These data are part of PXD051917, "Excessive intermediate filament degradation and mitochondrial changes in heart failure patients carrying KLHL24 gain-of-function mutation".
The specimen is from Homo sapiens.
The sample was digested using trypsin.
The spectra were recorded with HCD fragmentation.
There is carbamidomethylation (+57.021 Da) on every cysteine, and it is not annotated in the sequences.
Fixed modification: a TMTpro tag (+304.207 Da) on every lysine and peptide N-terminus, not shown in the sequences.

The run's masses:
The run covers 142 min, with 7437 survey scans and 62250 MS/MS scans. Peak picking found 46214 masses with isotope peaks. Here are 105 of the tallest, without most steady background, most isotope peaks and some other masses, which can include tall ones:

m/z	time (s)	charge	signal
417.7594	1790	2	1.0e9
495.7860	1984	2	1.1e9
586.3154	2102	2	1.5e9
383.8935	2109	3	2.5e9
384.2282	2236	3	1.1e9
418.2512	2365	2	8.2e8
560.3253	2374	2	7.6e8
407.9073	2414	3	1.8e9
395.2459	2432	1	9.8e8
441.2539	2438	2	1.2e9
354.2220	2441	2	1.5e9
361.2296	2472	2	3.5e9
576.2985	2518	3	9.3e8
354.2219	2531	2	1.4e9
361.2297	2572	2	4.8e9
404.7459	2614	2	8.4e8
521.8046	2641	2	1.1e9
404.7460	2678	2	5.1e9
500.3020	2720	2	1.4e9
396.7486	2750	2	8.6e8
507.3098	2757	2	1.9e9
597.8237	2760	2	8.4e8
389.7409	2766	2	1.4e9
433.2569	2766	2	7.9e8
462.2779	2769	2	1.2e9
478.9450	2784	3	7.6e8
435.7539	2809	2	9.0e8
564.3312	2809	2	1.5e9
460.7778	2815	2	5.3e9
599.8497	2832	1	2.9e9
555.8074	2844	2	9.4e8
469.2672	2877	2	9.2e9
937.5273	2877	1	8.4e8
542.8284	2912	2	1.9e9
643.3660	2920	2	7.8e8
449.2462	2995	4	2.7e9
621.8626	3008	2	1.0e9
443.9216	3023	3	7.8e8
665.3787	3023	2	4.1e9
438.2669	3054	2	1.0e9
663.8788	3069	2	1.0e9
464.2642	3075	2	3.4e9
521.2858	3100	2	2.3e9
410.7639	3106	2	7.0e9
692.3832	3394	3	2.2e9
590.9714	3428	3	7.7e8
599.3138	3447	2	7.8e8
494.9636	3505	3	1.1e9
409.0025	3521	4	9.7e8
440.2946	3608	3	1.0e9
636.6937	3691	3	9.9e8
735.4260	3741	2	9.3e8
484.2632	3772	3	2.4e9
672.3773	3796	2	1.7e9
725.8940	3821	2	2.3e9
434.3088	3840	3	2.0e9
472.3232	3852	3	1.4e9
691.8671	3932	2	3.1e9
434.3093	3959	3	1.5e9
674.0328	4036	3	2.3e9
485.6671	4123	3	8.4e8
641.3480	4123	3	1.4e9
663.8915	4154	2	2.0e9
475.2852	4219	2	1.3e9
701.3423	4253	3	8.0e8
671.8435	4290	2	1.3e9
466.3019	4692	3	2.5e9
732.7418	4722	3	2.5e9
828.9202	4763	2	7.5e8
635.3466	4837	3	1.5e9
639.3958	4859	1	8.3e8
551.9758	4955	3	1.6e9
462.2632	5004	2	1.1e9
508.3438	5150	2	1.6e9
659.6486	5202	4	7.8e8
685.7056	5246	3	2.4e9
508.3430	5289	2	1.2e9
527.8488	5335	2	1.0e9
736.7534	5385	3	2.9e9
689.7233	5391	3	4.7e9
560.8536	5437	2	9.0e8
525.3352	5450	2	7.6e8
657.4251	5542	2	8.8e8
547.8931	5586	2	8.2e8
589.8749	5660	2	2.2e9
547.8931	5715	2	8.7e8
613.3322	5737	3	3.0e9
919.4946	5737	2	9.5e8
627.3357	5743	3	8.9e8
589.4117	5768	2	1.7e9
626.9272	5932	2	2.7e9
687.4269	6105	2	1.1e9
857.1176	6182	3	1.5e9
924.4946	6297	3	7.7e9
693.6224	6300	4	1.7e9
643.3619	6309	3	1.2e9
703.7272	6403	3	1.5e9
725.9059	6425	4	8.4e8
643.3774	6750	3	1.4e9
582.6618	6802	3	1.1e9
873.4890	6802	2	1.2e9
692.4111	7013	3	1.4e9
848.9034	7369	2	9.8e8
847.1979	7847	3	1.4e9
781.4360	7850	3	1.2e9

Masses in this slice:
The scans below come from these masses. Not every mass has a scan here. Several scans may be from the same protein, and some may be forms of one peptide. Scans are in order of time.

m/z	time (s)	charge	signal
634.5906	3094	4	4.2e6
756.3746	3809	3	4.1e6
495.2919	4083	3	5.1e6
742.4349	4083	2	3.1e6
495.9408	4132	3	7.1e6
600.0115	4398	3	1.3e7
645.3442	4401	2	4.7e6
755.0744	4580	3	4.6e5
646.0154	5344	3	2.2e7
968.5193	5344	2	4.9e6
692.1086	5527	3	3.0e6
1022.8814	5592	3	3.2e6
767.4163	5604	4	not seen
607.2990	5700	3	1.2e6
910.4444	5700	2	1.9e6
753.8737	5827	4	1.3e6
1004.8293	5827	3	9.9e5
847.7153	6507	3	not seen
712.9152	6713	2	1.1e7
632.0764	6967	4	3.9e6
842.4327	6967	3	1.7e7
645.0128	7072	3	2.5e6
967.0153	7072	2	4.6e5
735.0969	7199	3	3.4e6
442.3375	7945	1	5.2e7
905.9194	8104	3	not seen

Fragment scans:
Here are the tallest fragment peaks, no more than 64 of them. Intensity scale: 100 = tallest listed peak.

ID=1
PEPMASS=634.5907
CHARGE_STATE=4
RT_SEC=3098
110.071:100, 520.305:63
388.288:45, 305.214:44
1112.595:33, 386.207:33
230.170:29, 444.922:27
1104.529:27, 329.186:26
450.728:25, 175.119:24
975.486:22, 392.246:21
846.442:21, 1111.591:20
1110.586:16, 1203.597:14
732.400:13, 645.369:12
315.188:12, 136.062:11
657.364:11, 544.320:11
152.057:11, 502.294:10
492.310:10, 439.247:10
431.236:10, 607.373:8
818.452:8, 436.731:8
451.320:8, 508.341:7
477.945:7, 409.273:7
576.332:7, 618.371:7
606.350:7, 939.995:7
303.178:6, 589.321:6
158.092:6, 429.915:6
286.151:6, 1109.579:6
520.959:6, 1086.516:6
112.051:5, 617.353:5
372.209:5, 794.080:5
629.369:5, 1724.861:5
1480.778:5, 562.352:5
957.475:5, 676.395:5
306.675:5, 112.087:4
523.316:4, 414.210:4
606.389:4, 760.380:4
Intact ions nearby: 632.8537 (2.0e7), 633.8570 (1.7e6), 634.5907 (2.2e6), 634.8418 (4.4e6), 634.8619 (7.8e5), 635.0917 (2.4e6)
Best candidate: SQHNEKVEENSTLQQR
Certainty: 99%
Protein: Cingulin-like protein 1 (CGNL1, Q0VF96)
Assignments: 110.071 immonium H; 112.087 immonium R-NH3; 158.092 y(1)-NH3; 175.119 y(1); 286.151 y(2)-NH3; 303.178 y(2); 305.214 intact tag; 329.186 b(3)²⁺; 386.207 b(4)²⁺; 392.246 b(1); 414.210 y(3)-NH3; 431.236 y(3); 444.922 b(6)³⁺; 450.728 b(5)²⁺; 477.945 b(7)³⁺; 492.310 a(2); 502.294 b(2)-H2O; 520.305 b(2); 520.959 b(8)³⁺; 544.320 y(4); 562.352 EK internal; 629.369 a(3); 645.369 y(5); 657.364 b(3); 676.395 NEK internal; 732.400 y(6); 818.452 y(11)²⁺; 846.442 y(7); 939.995 y(13)²⁺; 957.475 y(8)-H2O; 975.486 y(8); 1086.516 y(9)-H2O; 1104.529 y(9); 1203.597 y(10)

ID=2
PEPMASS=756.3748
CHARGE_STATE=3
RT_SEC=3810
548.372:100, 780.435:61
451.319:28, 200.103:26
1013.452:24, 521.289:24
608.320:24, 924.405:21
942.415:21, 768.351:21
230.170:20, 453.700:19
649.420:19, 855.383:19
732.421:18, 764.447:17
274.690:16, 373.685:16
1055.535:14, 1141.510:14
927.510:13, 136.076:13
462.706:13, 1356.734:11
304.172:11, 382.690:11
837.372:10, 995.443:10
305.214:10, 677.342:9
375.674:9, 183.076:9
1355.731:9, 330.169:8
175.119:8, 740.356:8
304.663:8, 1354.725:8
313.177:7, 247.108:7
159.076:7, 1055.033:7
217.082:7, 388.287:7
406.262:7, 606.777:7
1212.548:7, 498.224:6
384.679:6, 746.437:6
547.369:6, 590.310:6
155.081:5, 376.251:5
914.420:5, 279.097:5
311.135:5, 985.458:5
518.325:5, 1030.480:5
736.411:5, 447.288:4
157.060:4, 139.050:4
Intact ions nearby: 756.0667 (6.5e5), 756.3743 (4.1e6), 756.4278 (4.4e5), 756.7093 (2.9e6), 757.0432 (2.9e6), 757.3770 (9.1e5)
Best candidate: TDSCSSAQAQYDTPK
Certainty: 99%
Protein: Discoidin, CUB and LCCL domain-containing protein 2 (DCBLD2, Q96PD2)
Assignments: 136.076 immonium Y; 159.076 SA internal; 200.103 AQ internal; 217.082 DT internal; 274.690 y(2)²⁺; 279.097 YD internal; 305.214 intact tag; 406.262 b(1); 451.319 y(1); 521.289 b(2); 548.372 y(2); 590.310 b(3)-H2O; 608.320 b(3); 649.420 y(3); 740.356 a(4); 746.437 y(4)-H2O; 764.447 y(4); 768.351 b(4); 837.372 b(5)-H2O; 855.383 b(5); 914.420 a(6); 924.405 b(6)-H2O; 927.510 y(5); 942.415 b(6); 985.458 a(7); 995.443 b(7)-H2O; 1013.452 b(7); 1141.510 b(8); 1212.548 b(9)

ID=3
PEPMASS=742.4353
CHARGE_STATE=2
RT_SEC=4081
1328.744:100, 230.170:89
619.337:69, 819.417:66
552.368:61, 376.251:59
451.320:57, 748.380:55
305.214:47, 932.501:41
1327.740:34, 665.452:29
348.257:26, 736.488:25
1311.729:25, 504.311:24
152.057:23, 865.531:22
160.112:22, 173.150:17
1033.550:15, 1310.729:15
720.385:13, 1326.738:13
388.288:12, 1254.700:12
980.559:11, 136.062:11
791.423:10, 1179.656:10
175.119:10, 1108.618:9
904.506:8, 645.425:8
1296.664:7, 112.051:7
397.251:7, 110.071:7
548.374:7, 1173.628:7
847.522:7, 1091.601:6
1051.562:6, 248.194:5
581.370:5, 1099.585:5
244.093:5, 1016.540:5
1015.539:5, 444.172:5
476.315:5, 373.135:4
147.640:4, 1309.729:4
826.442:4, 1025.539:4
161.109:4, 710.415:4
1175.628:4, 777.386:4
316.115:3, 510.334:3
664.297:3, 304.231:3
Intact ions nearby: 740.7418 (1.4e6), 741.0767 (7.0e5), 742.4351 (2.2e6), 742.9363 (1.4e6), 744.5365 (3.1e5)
Best candidate: AQDEALTK
Certainty: 99%
Protein: Cingulin-like protein 1 (CGNL1, Q0VF96)
Assignments: 244.093 QD internal; 305.214 intact tag; 316.115 DEA internal; 348.257 a(1); 373.135 QDE internal; 376.251 b(1); 444.172 QDEA internal; 451.320 y(1); 476.315 a(2); 504.311 b(2); 552.368 y(2); 619.337 b(3); 665.452 y(3); 720.385 a(4); 736.488 y(4); 748.380 b(4); 791.423 a(5); 819.417 b(5); 847.522 y(5)-H2O; 865.531 y(5); 904.506 a(6); 932.501 b(6); 980.559 y(6); 1015.539 b(7)-H2O; 1016.540 b(7)-H2O M+1; 1033.550 b(7); 1108.618 y(7)

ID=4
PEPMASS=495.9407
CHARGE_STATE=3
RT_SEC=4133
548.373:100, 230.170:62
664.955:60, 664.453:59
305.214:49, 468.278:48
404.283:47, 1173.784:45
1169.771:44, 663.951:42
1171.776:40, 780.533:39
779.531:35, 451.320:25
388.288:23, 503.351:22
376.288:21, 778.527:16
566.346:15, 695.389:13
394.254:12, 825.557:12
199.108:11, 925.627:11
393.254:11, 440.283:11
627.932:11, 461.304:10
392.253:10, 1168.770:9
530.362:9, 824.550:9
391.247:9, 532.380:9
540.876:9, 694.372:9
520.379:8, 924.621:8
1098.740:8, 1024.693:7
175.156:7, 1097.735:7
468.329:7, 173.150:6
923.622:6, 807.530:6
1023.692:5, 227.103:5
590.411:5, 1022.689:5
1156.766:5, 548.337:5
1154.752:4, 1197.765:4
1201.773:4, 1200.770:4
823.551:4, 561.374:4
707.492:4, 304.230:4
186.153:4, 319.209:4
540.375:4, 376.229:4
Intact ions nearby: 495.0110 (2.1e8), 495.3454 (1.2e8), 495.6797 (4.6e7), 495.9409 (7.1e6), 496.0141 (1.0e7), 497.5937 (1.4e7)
Best candidate: YPEPEDK
Certainty: 90%
Protein: NAD-dependent malic enzyme, mitochondrial (ME2, P23368)
Assignments: 305.214 intact tag; 440.283 a(1); 451.320 y(1); 468.278 b(1); 548.337 y(2)-H2O; 566.346 y(2); 694.372 b(3); 695.389 y(3)

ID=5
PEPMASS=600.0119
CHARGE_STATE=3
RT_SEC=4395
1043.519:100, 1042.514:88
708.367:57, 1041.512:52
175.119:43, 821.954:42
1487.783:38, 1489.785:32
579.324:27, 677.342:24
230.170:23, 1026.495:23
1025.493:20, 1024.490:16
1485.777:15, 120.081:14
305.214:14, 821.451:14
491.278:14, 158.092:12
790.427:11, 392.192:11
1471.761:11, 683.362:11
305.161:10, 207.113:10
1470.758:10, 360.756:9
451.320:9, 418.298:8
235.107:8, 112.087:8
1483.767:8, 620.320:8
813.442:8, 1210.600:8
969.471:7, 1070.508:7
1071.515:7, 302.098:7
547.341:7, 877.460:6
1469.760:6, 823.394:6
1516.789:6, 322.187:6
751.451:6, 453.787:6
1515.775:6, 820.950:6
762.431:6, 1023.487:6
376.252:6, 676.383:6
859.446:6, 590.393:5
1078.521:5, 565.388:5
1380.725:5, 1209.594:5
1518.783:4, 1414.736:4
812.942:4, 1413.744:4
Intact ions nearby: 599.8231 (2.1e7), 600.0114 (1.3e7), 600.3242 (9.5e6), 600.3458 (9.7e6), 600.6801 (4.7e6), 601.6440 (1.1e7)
Best candidate: LEESEGELRK
Certainty: 90%
Protein: Cingulin-like protein 1 (CGNL1, Q0VF96)
Assignments: 112.087 immonium R-NH3; 305.214 intact tag; 360.756 y(3)²⁺; 418.298 b(1); 451.320 y(1); 453.787 y(5)²⁺; 547.341 b(2); 590.393 y(2)-NH3; 676.383 b(3); 1078.521 b(7); 1380.725 y(9)
Further peaks fit a co-eluting peptide: ADEGISFR/2 at m/z 599.82, with 175.119 y(1); 322.187 y(2); 491.278 b(2); 579.324 y(5); 620.320 b(3); 677.342 b(4); 708.367 y(6); 790.427 b(5); 823.394 y(7); 877.460 b(6)

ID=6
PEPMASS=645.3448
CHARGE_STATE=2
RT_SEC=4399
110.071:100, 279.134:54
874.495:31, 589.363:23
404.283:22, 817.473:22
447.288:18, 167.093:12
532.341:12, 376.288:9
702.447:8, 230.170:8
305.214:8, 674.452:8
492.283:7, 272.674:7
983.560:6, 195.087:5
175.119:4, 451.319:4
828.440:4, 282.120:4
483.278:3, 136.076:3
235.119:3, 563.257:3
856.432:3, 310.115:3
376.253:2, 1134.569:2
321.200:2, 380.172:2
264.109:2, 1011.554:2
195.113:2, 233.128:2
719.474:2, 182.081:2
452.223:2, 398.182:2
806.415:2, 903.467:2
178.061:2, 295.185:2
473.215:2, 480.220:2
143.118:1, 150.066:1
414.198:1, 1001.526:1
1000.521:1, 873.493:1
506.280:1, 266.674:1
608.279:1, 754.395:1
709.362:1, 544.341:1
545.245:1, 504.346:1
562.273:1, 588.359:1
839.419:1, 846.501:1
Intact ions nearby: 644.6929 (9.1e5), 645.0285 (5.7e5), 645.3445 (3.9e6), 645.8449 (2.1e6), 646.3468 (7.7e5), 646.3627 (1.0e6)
Best candidate: VQGIDGHPY
Certainty: 99%
Protein: Cingulin-like protein 1 (CGNL1, Q0VF96)
Assignments: 110.071 immonium H; 136.076 immonium Y; 167.093 GH-CO internal; 182.081 y(1); 195.087 GH internal; 235.119 HP internal; 279.134 y(2); 305.214 intact tag; 310.115 DGH internal; 376.288 a(1); 398.182 y(3)-H2O; 404.283 b(1); 414.198 QGID internal; 473.215 y(4); 504.346 a(2); 506.280 b(7)²⁺; 532.341 b(2); 589.363 b(3); 674.452 a(4); 702.447 b(4); 817.473 b(5); 846.501 a(6); 874.495 b(6); 983.560 a(7); 1011.554 b(7)

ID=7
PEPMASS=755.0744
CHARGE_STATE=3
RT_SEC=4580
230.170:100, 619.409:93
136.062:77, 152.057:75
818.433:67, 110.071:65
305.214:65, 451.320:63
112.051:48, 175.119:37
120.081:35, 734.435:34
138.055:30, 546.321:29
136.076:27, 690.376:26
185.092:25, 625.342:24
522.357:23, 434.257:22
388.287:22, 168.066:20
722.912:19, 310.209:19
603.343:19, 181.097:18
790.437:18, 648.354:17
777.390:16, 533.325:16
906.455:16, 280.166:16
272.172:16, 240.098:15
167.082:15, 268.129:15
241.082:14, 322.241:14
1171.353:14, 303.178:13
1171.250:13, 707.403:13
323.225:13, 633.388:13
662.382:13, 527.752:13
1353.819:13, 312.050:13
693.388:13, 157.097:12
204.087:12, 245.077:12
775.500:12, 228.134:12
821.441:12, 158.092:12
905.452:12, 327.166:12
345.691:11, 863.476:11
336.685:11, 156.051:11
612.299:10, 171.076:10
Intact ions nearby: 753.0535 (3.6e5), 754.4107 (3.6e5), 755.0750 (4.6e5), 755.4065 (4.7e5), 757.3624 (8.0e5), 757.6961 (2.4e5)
Best candidate: PSNSQPTSPSLEDPAK
Certainty: 99%
Protein: Cingulin-like protein 1 (CGNL1, Q0VF96)
Assignments: 305.214 intact tag; 310.209 y(3)²⁺; 327.166 QPT internal; 451.320 y(1); 522.357 y(2); 603.343 b(3); 619.409 y(3); 662.382 a(4); 690.376 b(4); 734.435 y(4); 790.437 a(5); 818.433 b(5); 863.476 y(5)

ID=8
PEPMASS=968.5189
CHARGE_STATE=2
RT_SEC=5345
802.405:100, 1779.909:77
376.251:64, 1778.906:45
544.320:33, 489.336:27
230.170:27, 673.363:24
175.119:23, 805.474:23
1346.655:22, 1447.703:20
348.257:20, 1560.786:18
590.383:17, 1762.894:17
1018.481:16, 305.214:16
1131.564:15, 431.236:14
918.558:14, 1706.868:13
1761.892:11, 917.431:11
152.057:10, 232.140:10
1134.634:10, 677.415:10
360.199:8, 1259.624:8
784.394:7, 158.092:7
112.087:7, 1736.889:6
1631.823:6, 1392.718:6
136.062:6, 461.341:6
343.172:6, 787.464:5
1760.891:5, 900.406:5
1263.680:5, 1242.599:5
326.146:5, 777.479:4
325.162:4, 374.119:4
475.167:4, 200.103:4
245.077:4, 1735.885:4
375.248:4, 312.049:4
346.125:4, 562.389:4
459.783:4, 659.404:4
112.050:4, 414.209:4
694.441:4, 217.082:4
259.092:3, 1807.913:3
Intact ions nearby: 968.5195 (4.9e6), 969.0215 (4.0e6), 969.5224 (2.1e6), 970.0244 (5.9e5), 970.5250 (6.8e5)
Best candidate: ALTSQLTDEELAQGR
Certainty: 99%
Protein: NAD-dependent malic enzyme, mitochondrial (ME2, P23368)
Assignments: 112.087 immonium R-NH3; 158.092 y(1)-NH3; 175.119 y(1); 200.103 AQ internal; 217.082 TD internal; 232.140 y(2); 245.077 DE internal; 259.092 EE internal; 305.214 intact tag; 343.172 y(3)-NH3; 346.125 TDE internal; 348.257 a(1); 360.199 y(3); 374.119 DEE internal; 376.251 b(1); 414.209 y(4)-NH3; 431.236 y(4); 461.341 a(2); 475.167 TDEE internal; 489.336 b(2); 544.320 y(5); 562.389 a(3); 590.383 b(3); 659.404 b(4)-H2O; 673.363 y(6); 677.415 b(4); 777.479 a(5); 784.394 y(7)-H2O; 787.464 b(5)-H2O; 802.405 y(7); 805.474 b(5); 900.406 y(8)-NH3; 917.431 y(8); 918.558 b(6); 1018.481 y(9); 1131.564 y(10); 1134.634 b(8); 1242.599 y(11)-NH3; 1259.624 y(11); 1263.680 b(9); 1346.655 y(12); 1392.718 b(10); 1447.703 y(13); 1560.786 y(14)

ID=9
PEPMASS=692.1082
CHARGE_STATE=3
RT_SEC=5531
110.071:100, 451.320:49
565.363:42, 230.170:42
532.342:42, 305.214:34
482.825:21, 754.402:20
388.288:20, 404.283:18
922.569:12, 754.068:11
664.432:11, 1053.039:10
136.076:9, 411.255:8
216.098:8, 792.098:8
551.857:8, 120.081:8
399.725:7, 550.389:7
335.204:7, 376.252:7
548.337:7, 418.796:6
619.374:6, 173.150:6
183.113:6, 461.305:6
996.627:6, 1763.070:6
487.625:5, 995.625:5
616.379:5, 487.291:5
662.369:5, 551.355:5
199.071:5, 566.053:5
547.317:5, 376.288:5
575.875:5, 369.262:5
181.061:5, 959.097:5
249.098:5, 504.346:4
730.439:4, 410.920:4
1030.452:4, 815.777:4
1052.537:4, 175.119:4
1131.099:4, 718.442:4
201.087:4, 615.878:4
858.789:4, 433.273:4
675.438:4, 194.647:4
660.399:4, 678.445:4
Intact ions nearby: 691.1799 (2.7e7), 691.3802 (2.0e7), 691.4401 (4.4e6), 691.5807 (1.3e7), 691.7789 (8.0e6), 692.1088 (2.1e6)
Best candidate: not identified

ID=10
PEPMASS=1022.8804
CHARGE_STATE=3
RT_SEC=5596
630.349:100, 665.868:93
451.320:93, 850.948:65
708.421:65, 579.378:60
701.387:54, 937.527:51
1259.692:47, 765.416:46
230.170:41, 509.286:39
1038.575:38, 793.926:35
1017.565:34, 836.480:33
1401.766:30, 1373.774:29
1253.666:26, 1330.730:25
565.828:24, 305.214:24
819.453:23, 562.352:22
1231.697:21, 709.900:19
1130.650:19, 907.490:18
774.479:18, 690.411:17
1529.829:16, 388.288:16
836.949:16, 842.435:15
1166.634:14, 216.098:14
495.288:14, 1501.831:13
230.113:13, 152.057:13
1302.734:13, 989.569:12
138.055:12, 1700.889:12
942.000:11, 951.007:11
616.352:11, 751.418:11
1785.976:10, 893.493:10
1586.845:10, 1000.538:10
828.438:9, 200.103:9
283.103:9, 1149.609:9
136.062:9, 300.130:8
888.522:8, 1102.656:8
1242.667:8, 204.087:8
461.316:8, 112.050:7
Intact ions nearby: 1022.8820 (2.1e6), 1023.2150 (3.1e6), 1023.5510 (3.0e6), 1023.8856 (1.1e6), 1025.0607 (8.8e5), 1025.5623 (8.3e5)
Best candidate: RALENELEAAQGNLSQTTQEQK
Certainty: 99%
Protein: Cingulin-like protein 1 (CGNL1, Q0VF96)
Assignments: 200.103 AQ internal; 216.098 SQ internal; 230.113 QT internal; 300.130 QGN internal; 305.214 intact tag; 451.320 y(1); 461.316 b(1); 509.286 b(6)²⁺; 562.352 y(2)-NH3; 565.828 b(7)²⁺; 579.378 y(2); 630.349 b(8)²⁺; 665.868 b(9)²⁺; 690.411 y(3)-H2O; 701.387 b(10)²⁺; 708.421 y(3); 765.416 b(11)²⁺; 774.479 b(4); 793.926 b(12)²⁺; 819.453 y(4)-NH3; 836.480 y(4); 842.435 b(13)-NH3²⁺; 850.948 b(13)²⁺; 888.522 b(5); 907.490 b(14)²⁺; 937.527 y(5); 942.000 b(15)-H2O²⁺; 951.007 b(15)²⁺; 989.569 a(6); 1000.538 b(6)-NH3; 1017.565 b(6); 1038.575 y(6); 1102.656 a(7); 1130.650 b(7); 1149.609 y(7)-NH3; 1166.634 y(7); 1231.697 a(8); 1242.667 b(8)-NH3; 1253.666 y(8); 1259.692 b(8); 1302.734 a(9); 1330.730 b(9); 1373.774 a(10); 1401.766 b(10); 1501.831 a(11); 1529.829 b(11); 1586.845 b(12); 1700.889 b(13)

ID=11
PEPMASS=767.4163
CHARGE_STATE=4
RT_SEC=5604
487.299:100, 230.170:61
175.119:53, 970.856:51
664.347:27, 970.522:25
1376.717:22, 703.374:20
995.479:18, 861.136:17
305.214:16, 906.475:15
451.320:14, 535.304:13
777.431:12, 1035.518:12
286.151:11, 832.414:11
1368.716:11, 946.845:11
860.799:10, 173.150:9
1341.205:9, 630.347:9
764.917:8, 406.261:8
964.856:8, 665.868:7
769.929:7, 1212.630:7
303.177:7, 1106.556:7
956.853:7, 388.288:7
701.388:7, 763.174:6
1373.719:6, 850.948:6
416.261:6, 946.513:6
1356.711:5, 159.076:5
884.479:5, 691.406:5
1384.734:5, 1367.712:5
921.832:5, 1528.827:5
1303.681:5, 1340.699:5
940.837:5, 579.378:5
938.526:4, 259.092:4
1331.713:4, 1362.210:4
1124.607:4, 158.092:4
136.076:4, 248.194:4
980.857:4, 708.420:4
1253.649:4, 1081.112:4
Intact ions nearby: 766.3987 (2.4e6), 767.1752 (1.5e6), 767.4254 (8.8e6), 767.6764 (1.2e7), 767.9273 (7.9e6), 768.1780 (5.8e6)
Same neutral mass as scan 10, at another charge and at about the same time. Recurring here: that scan's b(8)²⁺, b(9)²⁺, b(10)²⁺, b(13)²⁺, y(1), y(2) and y(3).
Best candidate: RALENELEAAQGNLSQTTQEQK
Certainty: 90%
Protein: Cingulin-like protein 1 (CGNL1, Q0VF96)
Assignments: 305.214 intact tag; 451.320 y(1); 579.378 y(2); 630.347 b(8)²⁺; 665.868 b(9)²⁺; 701.388 b(10)²⁺; 708.420 y(3); 850.948 b(13)²⁺; 1384.734 b(10)-NH3

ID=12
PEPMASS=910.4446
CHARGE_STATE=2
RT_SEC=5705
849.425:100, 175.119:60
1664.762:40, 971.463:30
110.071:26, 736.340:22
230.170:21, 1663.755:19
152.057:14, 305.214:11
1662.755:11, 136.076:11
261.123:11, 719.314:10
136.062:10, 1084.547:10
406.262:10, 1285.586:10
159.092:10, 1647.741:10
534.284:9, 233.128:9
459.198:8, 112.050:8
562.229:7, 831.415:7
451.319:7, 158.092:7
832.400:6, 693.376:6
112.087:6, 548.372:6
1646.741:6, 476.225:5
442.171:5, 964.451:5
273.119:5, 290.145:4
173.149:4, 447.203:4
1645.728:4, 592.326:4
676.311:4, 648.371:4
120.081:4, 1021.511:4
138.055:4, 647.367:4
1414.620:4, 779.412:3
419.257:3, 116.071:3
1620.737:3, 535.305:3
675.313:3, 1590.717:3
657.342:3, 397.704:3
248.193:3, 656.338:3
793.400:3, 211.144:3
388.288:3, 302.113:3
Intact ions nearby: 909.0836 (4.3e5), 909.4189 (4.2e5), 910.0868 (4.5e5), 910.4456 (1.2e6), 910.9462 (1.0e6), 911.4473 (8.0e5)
Best candidate: TEGTYDLPYWDR
Certainty: 99%
Protein: Discoidin, CUB and LCCL domain-containing protein 2 (DCBLD2, Q96PD2)
Assignments: 112.087 immonium R-NH3; 136.076 immonium Y; 158.092 y(1)-NH3; 159.092 immonium W; 175.119 y(1); 211.144 LP internal; 233.128 PY-CO internal; 261.123 PY internal; 273.119 y(2)-NH3; 290.145 y(2); 302.113 WD internal; 305.214 intact tag; 406.262 b(1); 447.203 PYW internal; 459.198 y(3)-NH3; 476.225 y(3); 535.305 b(2); 562.229 PYWD internal; 592.326 b(3); 693.376 b(4); 719.314 y(5)-NH3; 736.340 y(5); 831.415 y(6)-H2O; 832.400 y(6)-NH3; 849.425 y(6); 964.451 y(7); 971.463 b(6); 1084.547 b(7); 1285.586 y(10); 1414.620 y(11)

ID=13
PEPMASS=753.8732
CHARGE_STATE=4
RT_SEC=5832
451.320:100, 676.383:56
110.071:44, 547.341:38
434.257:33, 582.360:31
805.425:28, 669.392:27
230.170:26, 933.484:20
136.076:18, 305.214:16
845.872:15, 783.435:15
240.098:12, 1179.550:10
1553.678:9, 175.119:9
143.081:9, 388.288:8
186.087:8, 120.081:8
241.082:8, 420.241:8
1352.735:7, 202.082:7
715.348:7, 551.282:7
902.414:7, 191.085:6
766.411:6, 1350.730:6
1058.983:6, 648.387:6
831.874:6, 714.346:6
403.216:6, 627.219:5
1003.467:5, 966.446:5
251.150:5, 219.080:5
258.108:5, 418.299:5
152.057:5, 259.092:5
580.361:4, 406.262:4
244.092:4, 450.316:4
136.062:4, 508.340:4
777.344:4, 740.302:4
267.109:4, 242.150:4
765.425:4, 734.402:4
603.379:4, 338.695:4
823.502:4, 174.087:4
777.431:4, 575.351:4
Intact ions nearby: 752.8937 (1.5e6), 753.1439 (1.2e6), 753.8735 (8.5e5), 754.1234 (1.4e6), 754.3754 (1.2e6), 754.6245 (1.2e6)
Best candidate: ELEEQMDMNEHLQGQLNSMK
Certainty: 99%
Protein: Cingulin-like protein 1 (CGNL1, Q0VF96)
Assignments: 110.071 immonium H; 174.087 NS-CO internal; 186.087 QG internal; 191.085 SM-CO internal; 202.082 NS internal; 219.080 SM internal; 240.098 EQ-H2O internal; 241.082 EE-H2O internal; 242.150 LQ internal; 244.092 NE internal; 251.150 HL internal; 258.108 EQ internal; 259.092 EE internal; 267.109 EH internal; 305.214 intact tag; 406.262 a(1); 434.257 b(1); 451.320 y(1); 547.341 b(2); 582.360 y(2); 648.387 a(3); 669.392 y(3); 676.383 b(3); 765.425 y(4)-H2O; 766.411 y(4)-NH3; 777.431 a(4); 783.435 y(4); 805.425 b(4); 845.872 b(11)²⁺; 902.414 b(12)²⁺; 933.484 b(5); 966.446 b(13)²⁺; 1058.983 b(15)²⁺; 1179.550 b(7); 1553.678 b(10)

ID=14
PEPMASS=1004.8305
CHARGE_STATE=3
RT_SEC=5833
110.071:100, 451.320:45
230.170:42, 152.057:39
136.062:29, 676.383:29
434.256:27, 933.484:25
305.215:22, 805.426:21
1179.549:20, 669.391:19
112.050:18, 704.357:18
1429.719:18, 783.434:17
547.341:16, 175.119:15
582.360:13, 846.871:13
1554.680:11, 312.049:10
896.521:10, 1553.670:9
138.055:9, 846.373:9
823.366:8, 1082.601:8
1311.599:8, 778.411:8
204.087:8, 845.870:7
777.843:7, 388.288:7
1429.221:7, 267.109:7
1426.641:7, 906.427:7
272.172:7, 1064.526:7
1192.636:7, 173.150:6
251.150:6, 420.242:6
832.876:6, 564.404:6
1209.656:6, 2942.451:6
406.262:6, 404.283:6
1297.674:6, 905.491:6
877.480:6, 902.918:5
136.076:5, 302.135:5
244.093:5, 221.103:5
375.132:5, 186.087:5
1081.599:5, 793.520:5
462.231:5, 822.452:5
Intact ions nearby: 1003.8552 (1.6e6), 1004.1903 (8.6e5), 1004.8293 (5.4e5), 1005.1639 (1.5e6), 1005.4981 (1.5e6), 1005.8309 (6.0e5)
Same neutral mass as scan 13, at another charge and at about the same time. Shared peaks include that scan's b(5), b(7), b(10), b(11)²⁺, y(1), y(2), y(3) and y(4).
Best candidate: ELEEQMDMNEHLQGQLNSMK
Certainty: 99%
Protein: Cingulin-like protein 1 (CGNL1, Q0VF96)
Assignments: 110.071 immonium H; 186.087 QG internal; 244.093 NE internal; 251.150 HL internal; 267.109 EH internal; 305.215 intact tag; 375.132 QMD internal; 406.262 a(1); 434.256 b(1); 451.320 y(1); 547.341 b(2); 582.360 y(2); 669.391 y(3); 676.383 b(3); 783.434 y(4); 805.426 b(4); 845.870 b(11)²⁺; 846.373 b(11)²⁺ M+1; 846.871 b(11)²⁺ M+2; 896.521 y(5); 905.491 a(5); 933.484 b(5); 1064.526 b(6); 1081.599 y(7); 1179.549 b(7); 1192.636 y(8)-NH3; 1209.656 y(8); 1553.670 b(10); 1554.680 b(10) M+1

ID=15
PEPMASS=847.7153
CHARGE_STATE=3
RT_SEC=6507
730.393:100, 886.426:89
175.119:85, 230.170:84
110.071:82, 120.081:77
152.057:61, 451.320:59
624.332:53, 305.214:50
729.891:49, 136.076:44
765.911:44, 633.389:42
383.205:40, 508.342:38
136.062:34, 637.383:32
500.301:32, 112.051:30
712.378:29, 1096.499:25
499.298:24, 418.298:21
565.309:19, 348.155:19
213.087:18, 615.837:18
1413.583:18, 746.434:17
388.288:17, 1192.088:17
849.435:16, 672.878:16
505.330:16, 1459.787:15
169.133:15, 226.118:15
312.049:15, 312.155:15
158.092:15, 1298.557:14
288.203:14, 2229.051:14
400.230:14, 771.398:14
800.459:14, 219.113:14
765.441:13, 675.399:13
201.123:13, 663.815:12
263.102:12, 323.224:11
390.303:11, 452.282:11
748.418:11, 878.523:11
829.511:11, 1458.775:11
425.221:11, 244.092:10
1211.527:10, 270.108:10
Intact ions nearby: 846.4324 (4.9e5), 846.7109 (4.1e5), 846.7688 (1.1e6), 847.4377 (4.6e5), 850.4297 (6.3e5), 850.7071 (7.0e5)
Best candidate: FGDFDIEDSDSCHFNYLR
Certainty: 99%
Protein: Discoidin, CUB and LCCL domain-containing protein 2 (DCBLD2, Q96PD2)
Assignments: 110.071 immonium H; 120.081 immonium F; 136.076 immonium Y; 158.092 y(1)-NH3; 175.119 y(1); 288.203 y(2); 305.214 intact tag; 425.221 y(6)²⁺; 452.282 b(1); 565.309 y(4); 624.332 b(3); 712.378 y(5); 771.398 b(4); 849.435 y(6); 886.426 b(5); 1096.499 y(8); 1211.527 y(9); 1298.557 y(10); 1413.583 y(11)

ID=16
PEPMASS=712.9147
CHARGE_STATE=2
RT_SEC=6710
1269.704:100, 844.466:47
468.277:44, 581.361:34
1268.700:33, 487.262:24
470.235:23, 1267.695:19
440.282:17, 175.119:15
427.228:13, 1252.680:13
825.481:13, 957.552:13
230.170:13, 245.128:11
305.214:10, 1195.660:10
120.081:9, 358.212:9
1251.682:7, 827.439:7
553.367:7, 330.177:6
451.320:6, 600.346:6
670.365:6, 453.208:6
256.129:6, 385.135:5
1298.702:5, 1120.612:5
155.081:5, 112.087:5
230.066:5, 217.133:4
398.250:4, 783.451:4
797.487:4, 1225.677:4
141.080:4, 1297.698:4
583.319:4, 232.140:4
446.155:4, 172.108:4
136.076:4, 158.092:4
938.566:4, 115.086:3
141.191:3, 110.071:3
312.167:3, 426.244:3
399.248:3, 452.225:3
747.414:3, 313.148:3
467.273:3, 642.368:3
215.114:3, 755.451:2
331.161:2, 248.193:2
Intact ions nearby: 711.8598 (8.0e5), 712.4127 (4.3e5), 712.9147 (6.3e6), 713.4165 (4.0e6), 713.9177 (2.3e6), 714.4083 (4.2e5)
Best candidate: YIPFLPGTGR
Certainty: 99%
Protein: Cingulin-like protein 1 (CGNL1, Q0VF96)
Assignments: 112.087 immonium R-NH3; 120.081 immonium F; 136.076 immonium Y; 155.081 PG internal; 158.092 y(1)-NH3; 175.119 y(1); 215.114 y(2)-NH3; 217.133 PF-CO internal; 232.140 y(2); 245.128 PF internal; 256.129 PGT internal; 305.214 intact tag; 313.148 PGTG internal; 358.212 IPF internal; 440.282 a(1); 468.277 b(1); 470.235 y(5)-NH3; 487.262 y(5); 553.367 a(2); 581.361 b(2); 583.319 y(6)-NH3; 600.346 y(6); 747.414 y(7); 797.487 a(4); 825.481 b(4); 827.439 y(8)-NH3; 844.466 y(8); 938.566 b(5); 957.552 y(9)

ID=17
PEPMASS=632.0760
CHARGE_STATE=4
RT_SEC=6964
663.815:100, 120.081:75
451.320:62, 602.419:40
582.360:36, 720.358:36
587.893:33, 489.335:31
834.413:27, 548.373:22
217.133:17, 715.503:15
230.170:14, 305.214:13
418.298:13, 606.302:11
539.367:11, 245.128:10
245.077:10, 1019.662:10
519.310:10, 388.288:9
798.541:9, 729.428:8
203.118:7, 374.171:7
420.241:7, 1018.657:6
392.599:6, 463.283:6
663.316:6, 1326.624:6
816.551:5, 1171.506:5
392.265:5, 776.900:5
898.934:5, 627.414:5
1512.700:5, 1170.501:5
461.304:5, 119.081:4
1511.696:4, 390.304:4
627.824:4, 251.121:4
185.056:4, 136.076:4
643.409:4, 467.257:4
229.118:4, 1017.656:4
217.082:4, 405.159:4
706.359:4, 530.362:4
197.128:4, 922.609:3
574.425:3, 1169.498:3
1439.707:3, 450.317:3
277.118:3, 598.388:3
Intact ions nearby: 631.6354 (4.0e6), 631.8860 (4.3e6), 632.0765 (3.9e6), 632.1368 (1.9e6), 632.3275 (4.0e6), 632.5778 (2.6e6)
Best candidate: DRTQQYDDLIDEFMK
Certainty: 99%
Protein: NAD-dependent malic enzyme, mitochondrial (ME2, P23368)
Assignments: 120.081 immonium F; 136.076 immonium Y; 217.082 DE-CO internal; 229.118 DL internal; 245.077 DE internal; 277.118 EF internal; 305.214 intact tag; 420.241 b(1); 451.320 y(1); 467.257 b(5)²⁺; 582.360 y(2); 606.302 b(7)²⁺; 627.824 parent-NH3⁴⁺; 663.815 b(8)²⁺; 706.359 y(9)-H2O²⁺; 720.358 b(9)²⁺; 729.428 y(3); 776.900 b(10)²⁺; 834.413 b(11)²⁺; 898.934 b(12)²⁺; 1326.624 b(8); 1439.707 b(9)

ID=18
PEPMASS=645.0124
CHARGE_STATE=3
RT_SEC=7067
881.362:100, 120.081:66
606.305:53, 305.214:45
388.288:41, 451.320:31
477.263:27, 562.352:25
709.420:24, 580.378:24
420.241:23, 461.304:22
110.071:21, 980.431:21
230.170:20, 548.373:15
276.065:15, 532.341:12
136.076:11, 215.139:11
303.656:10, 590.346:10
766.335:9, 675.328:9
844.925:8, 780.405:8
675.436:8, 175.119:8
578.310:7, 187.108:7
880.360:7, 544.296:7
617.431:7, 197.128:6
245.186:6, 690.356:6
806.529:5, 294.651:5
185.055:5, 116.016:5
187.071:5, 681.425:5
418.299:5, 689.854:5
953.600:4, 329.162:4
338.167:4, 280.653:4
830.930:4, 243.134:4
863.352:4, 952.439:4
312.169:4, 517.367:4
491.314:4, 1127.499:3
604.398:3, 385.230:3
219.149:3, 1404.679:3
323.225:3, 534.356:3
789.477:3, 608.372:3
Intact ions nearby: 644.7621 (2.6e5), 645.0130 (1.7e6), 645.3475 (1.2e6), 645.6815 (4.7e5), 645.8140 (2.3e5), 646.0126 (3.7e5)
Best candidate: DGECDVFKEIL
Certainty: 99%
Protein: Discoidin, CUB and LCCL domain-containing protein 2 (DCBLD2, Q96PD2)
Assignments: 120.081 immonium F; 187.071 GE internal; 215.139 EI-CO internal; 243.134 EI internal; 245.186 y(2); 276.065 CD internal; 305.214 intact tag; 420.241 b(1); 477.263 b(2); 534.356 KE-CO internal; 562.352 KE internal; 578.310 a(3); 580.378 FK internal; 606.305 b(3); 675.436 KEI internal; 709.420 FKE internal; 766.335 b(4); 780.405 b(8)²⁺; 806.529 y(4); 844.925 b(9)²⁺; 863.352 b(5)-H2O; 881.362 b(5); 952.439 a(6); 953.600 y(5); 980.431 b(6); 1127.499 b(7)

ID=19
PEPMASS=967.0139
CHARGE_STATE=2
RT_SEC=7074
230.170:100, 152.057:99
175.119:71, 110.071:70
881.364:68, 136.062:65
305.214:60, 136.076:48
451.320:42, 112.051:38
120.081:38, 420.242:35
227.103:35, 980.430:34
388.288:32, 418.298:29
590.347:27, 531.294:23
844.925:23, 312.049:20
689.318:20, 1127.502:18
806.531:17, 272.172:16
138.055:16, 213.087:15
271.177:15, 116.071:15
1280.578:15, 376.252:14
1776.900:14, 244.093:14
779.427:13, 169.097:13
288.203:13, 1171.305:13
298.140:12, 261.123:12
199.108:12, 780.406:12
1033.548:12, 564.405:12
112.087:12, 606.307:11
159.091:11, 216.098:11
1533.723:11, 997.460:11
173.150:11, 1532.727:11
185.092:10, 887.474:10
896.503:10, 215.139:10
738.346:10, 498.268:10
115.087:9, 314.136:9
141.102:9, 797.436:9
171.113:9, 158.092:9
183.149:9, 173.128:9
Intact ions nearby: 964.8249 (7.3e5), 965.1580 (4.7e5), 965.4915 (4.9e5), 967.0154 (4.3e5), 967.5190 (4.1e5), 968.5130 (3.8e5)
The same neutral mass as scan 18, in a different charge state and at about the same time. Shared peaks include scan 18's b(1), b(3), b(5), b(6), b(7), b(8)²⁺, b(9)²⁺ and y(4).
Best candidate: DGECDVFKEIL
Certainty: 99%
Protein: Discoidin, CUB and LCCL domain-containing protein 2 (DCBLD2, Q96PD2)
Assignments: 120.081 immonium F; 305.214 intact tag; 420.242 b(1); 606.307 b(3); 780.406 b(8)²⁺; 806.531 y(4); 844.925 b(9)²⁺; 881.364 b(5); 980.430 b(6); 1127.502 b(7)

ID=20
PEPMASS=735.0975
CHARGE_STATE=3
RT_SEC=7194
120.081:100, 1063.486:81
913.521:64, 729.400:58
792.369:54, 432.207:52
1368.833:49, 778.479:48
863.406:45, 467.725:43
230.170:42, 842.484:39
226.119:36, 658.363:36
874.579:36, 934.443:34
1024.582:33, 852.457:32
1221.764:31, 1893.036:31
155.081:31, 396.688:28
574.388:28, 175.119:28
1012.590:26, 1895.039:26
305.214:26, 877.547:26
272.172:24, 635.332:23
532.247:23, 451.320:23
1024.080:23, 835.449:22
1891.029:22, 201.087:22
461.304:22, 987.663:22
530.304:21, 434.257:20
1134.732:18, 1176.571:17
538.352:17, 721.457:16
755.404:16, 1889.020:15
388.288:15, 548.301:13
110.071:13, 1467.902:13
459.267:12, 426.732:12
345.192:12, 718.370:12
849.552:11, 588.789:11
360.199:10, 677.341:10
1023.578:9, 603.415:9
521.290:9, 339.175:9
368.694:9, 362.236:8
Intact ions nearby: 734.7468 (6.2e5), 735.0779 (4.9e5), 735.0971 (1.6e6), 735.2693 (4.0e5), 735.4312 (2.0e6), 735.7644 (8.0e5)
Best candidate: ESNTVFSFLGLKPR
Certainty: 99%
Protein: SH3 domain-binding glutamic acid-rich-like protein 2 (SH3BGRL2, Q9UJC5)
Assignments: 120.081 immonium F; 175.119 y(1); 272.172 y(2); 305.214 intact tag; 434.257 b(1); 521.290 b(2); 603.415 GLK internal; 635.332 b(3); 718.370 b(4)-H2O; 835.449 b(5); 874.579 y(5); 987.663 y(6); 1134.732 y(7); 1221.764 y(8); 1368.833 y(9); 1467.902 y(10)
Further peaks fit a co-eluting peptide: GVLFGVPGAFTPGCSK/3 at m/z 734.75, with 451.320 y(1); 461.304 b(2); 538.352 y(2); 574.388 b(3); 721.457 b(4); 755.404 y(4); 778.479 b(5); 852.457 y(5); 877.547 b(6)

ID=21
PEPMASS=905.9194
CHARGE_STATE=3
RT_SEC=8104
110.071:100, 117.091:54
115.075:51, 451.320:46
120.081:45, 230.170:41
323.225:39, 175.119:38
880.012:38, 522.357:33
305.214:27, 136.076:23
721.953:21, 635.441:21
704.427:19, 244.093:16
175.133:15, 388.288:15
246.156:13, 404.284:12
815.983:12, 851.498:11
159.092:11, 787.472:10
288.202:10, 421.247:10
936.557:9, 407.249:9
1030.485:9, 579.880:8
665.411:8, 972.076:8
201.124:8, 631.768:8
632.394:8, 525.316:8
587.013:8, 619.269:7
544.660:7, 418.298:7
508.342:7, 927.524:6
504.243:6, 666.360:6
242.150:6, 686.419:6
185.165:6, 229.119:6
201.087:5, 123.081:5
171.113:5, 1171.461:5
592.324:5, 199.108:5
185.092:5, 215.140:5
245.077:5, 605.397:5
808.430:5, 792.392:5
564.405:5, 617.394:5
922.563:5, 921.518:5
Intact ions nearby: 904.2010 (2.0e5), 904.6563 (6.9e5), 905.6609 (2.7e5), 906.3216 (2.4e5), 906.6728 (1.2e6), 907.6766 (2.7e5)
Best candidate: no confident match

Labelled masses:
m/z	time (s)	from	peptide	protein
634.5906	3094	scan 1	SQHNEKVEENSTLQQR	CGNL1
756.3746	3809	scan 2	TDSCSSAQAQYDTPK	DCBLD2
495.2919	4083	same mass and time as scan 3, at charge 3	AQDEALTK	CGNL1
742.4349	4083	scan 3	AQDEALTK	CGNL1
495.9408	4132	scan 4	YPEPEDK	ME2
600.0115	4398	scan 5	LEESEGELRK	CGNL1
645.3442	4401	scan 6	VQGIDGHPY	CGNL1
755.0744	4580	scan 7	PSNSQPTSPSLEDPAK	CGNL1
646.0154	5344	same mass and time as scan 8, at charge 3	ALTSQLTDEELAQGR	ME2
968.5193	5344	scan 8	ALTSQLTDEELAQGR	ME2
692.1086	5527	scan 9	unknown	-
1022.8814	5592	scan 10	RALENELEAAQGNLSQTTQEQK	CGNL1
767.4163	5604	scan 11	RALENELEAAQGNLSQTTQEQK	CGNL1
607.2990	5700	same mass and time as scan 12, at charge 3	TEGTYDLPYWDR	DCBLD2
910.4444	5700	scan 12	TEGTYDLPYWDR	DCBLD2
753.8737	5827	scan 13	ELEEQMDMNEHLQGQLNSMK	CGNL1
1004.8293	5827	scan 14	ELEEQMDMNEHLQGQLNSMK	CGNL1
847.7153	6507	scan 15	FGDFDIEDSDSCHFNYLR	DCBLD2
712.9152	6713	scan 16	YIPFLPGTGR	CGNL1
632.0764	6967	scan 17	DRTQQYDDLIDEFMK	ME2
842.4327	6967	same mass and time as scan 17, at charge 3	DRTQQYDDLIDEFMK	ME2
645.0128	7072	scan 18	DGECDVFKEIL	DCBLD2
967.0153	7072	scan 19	DGECDVFKEIL	DCBLD2
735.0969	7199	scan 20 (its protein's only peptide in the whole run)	ESNTVFSFLGLKPR	SH3BGRL2 (rests on one peptide)
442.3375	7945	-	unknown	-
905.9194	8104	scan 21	unknown	-

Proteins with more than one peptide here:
- Scans 1, 3, 5, 6, 7, 10, 11, 13, 14 and 16: 8 peptides of Cingulin-like protein 1 (CGNL1, Q0VF96). These scans cover residues 46-54, 195-210, 334-343, 656-681, 895-916, 1027-1034 and 1235-1254 of its 1302 residues.
- Scans 2, 12, 15, 18 and 19: 4 peptides of Discoidin, CUB and LCCL domain-containing protein 2 (DCBLD2, Q96PD2). These scans cover residues 115-132, 561-572, 722-736 and 765-775 of its 775 residues.
- Scans 4, 8 and 17: 3 peptides of NAD-dependent malic enzyme, mitochondrial (ME2, P23368). These scans cover residues 226-240, 497-511 and 543-549 of its 584 residues.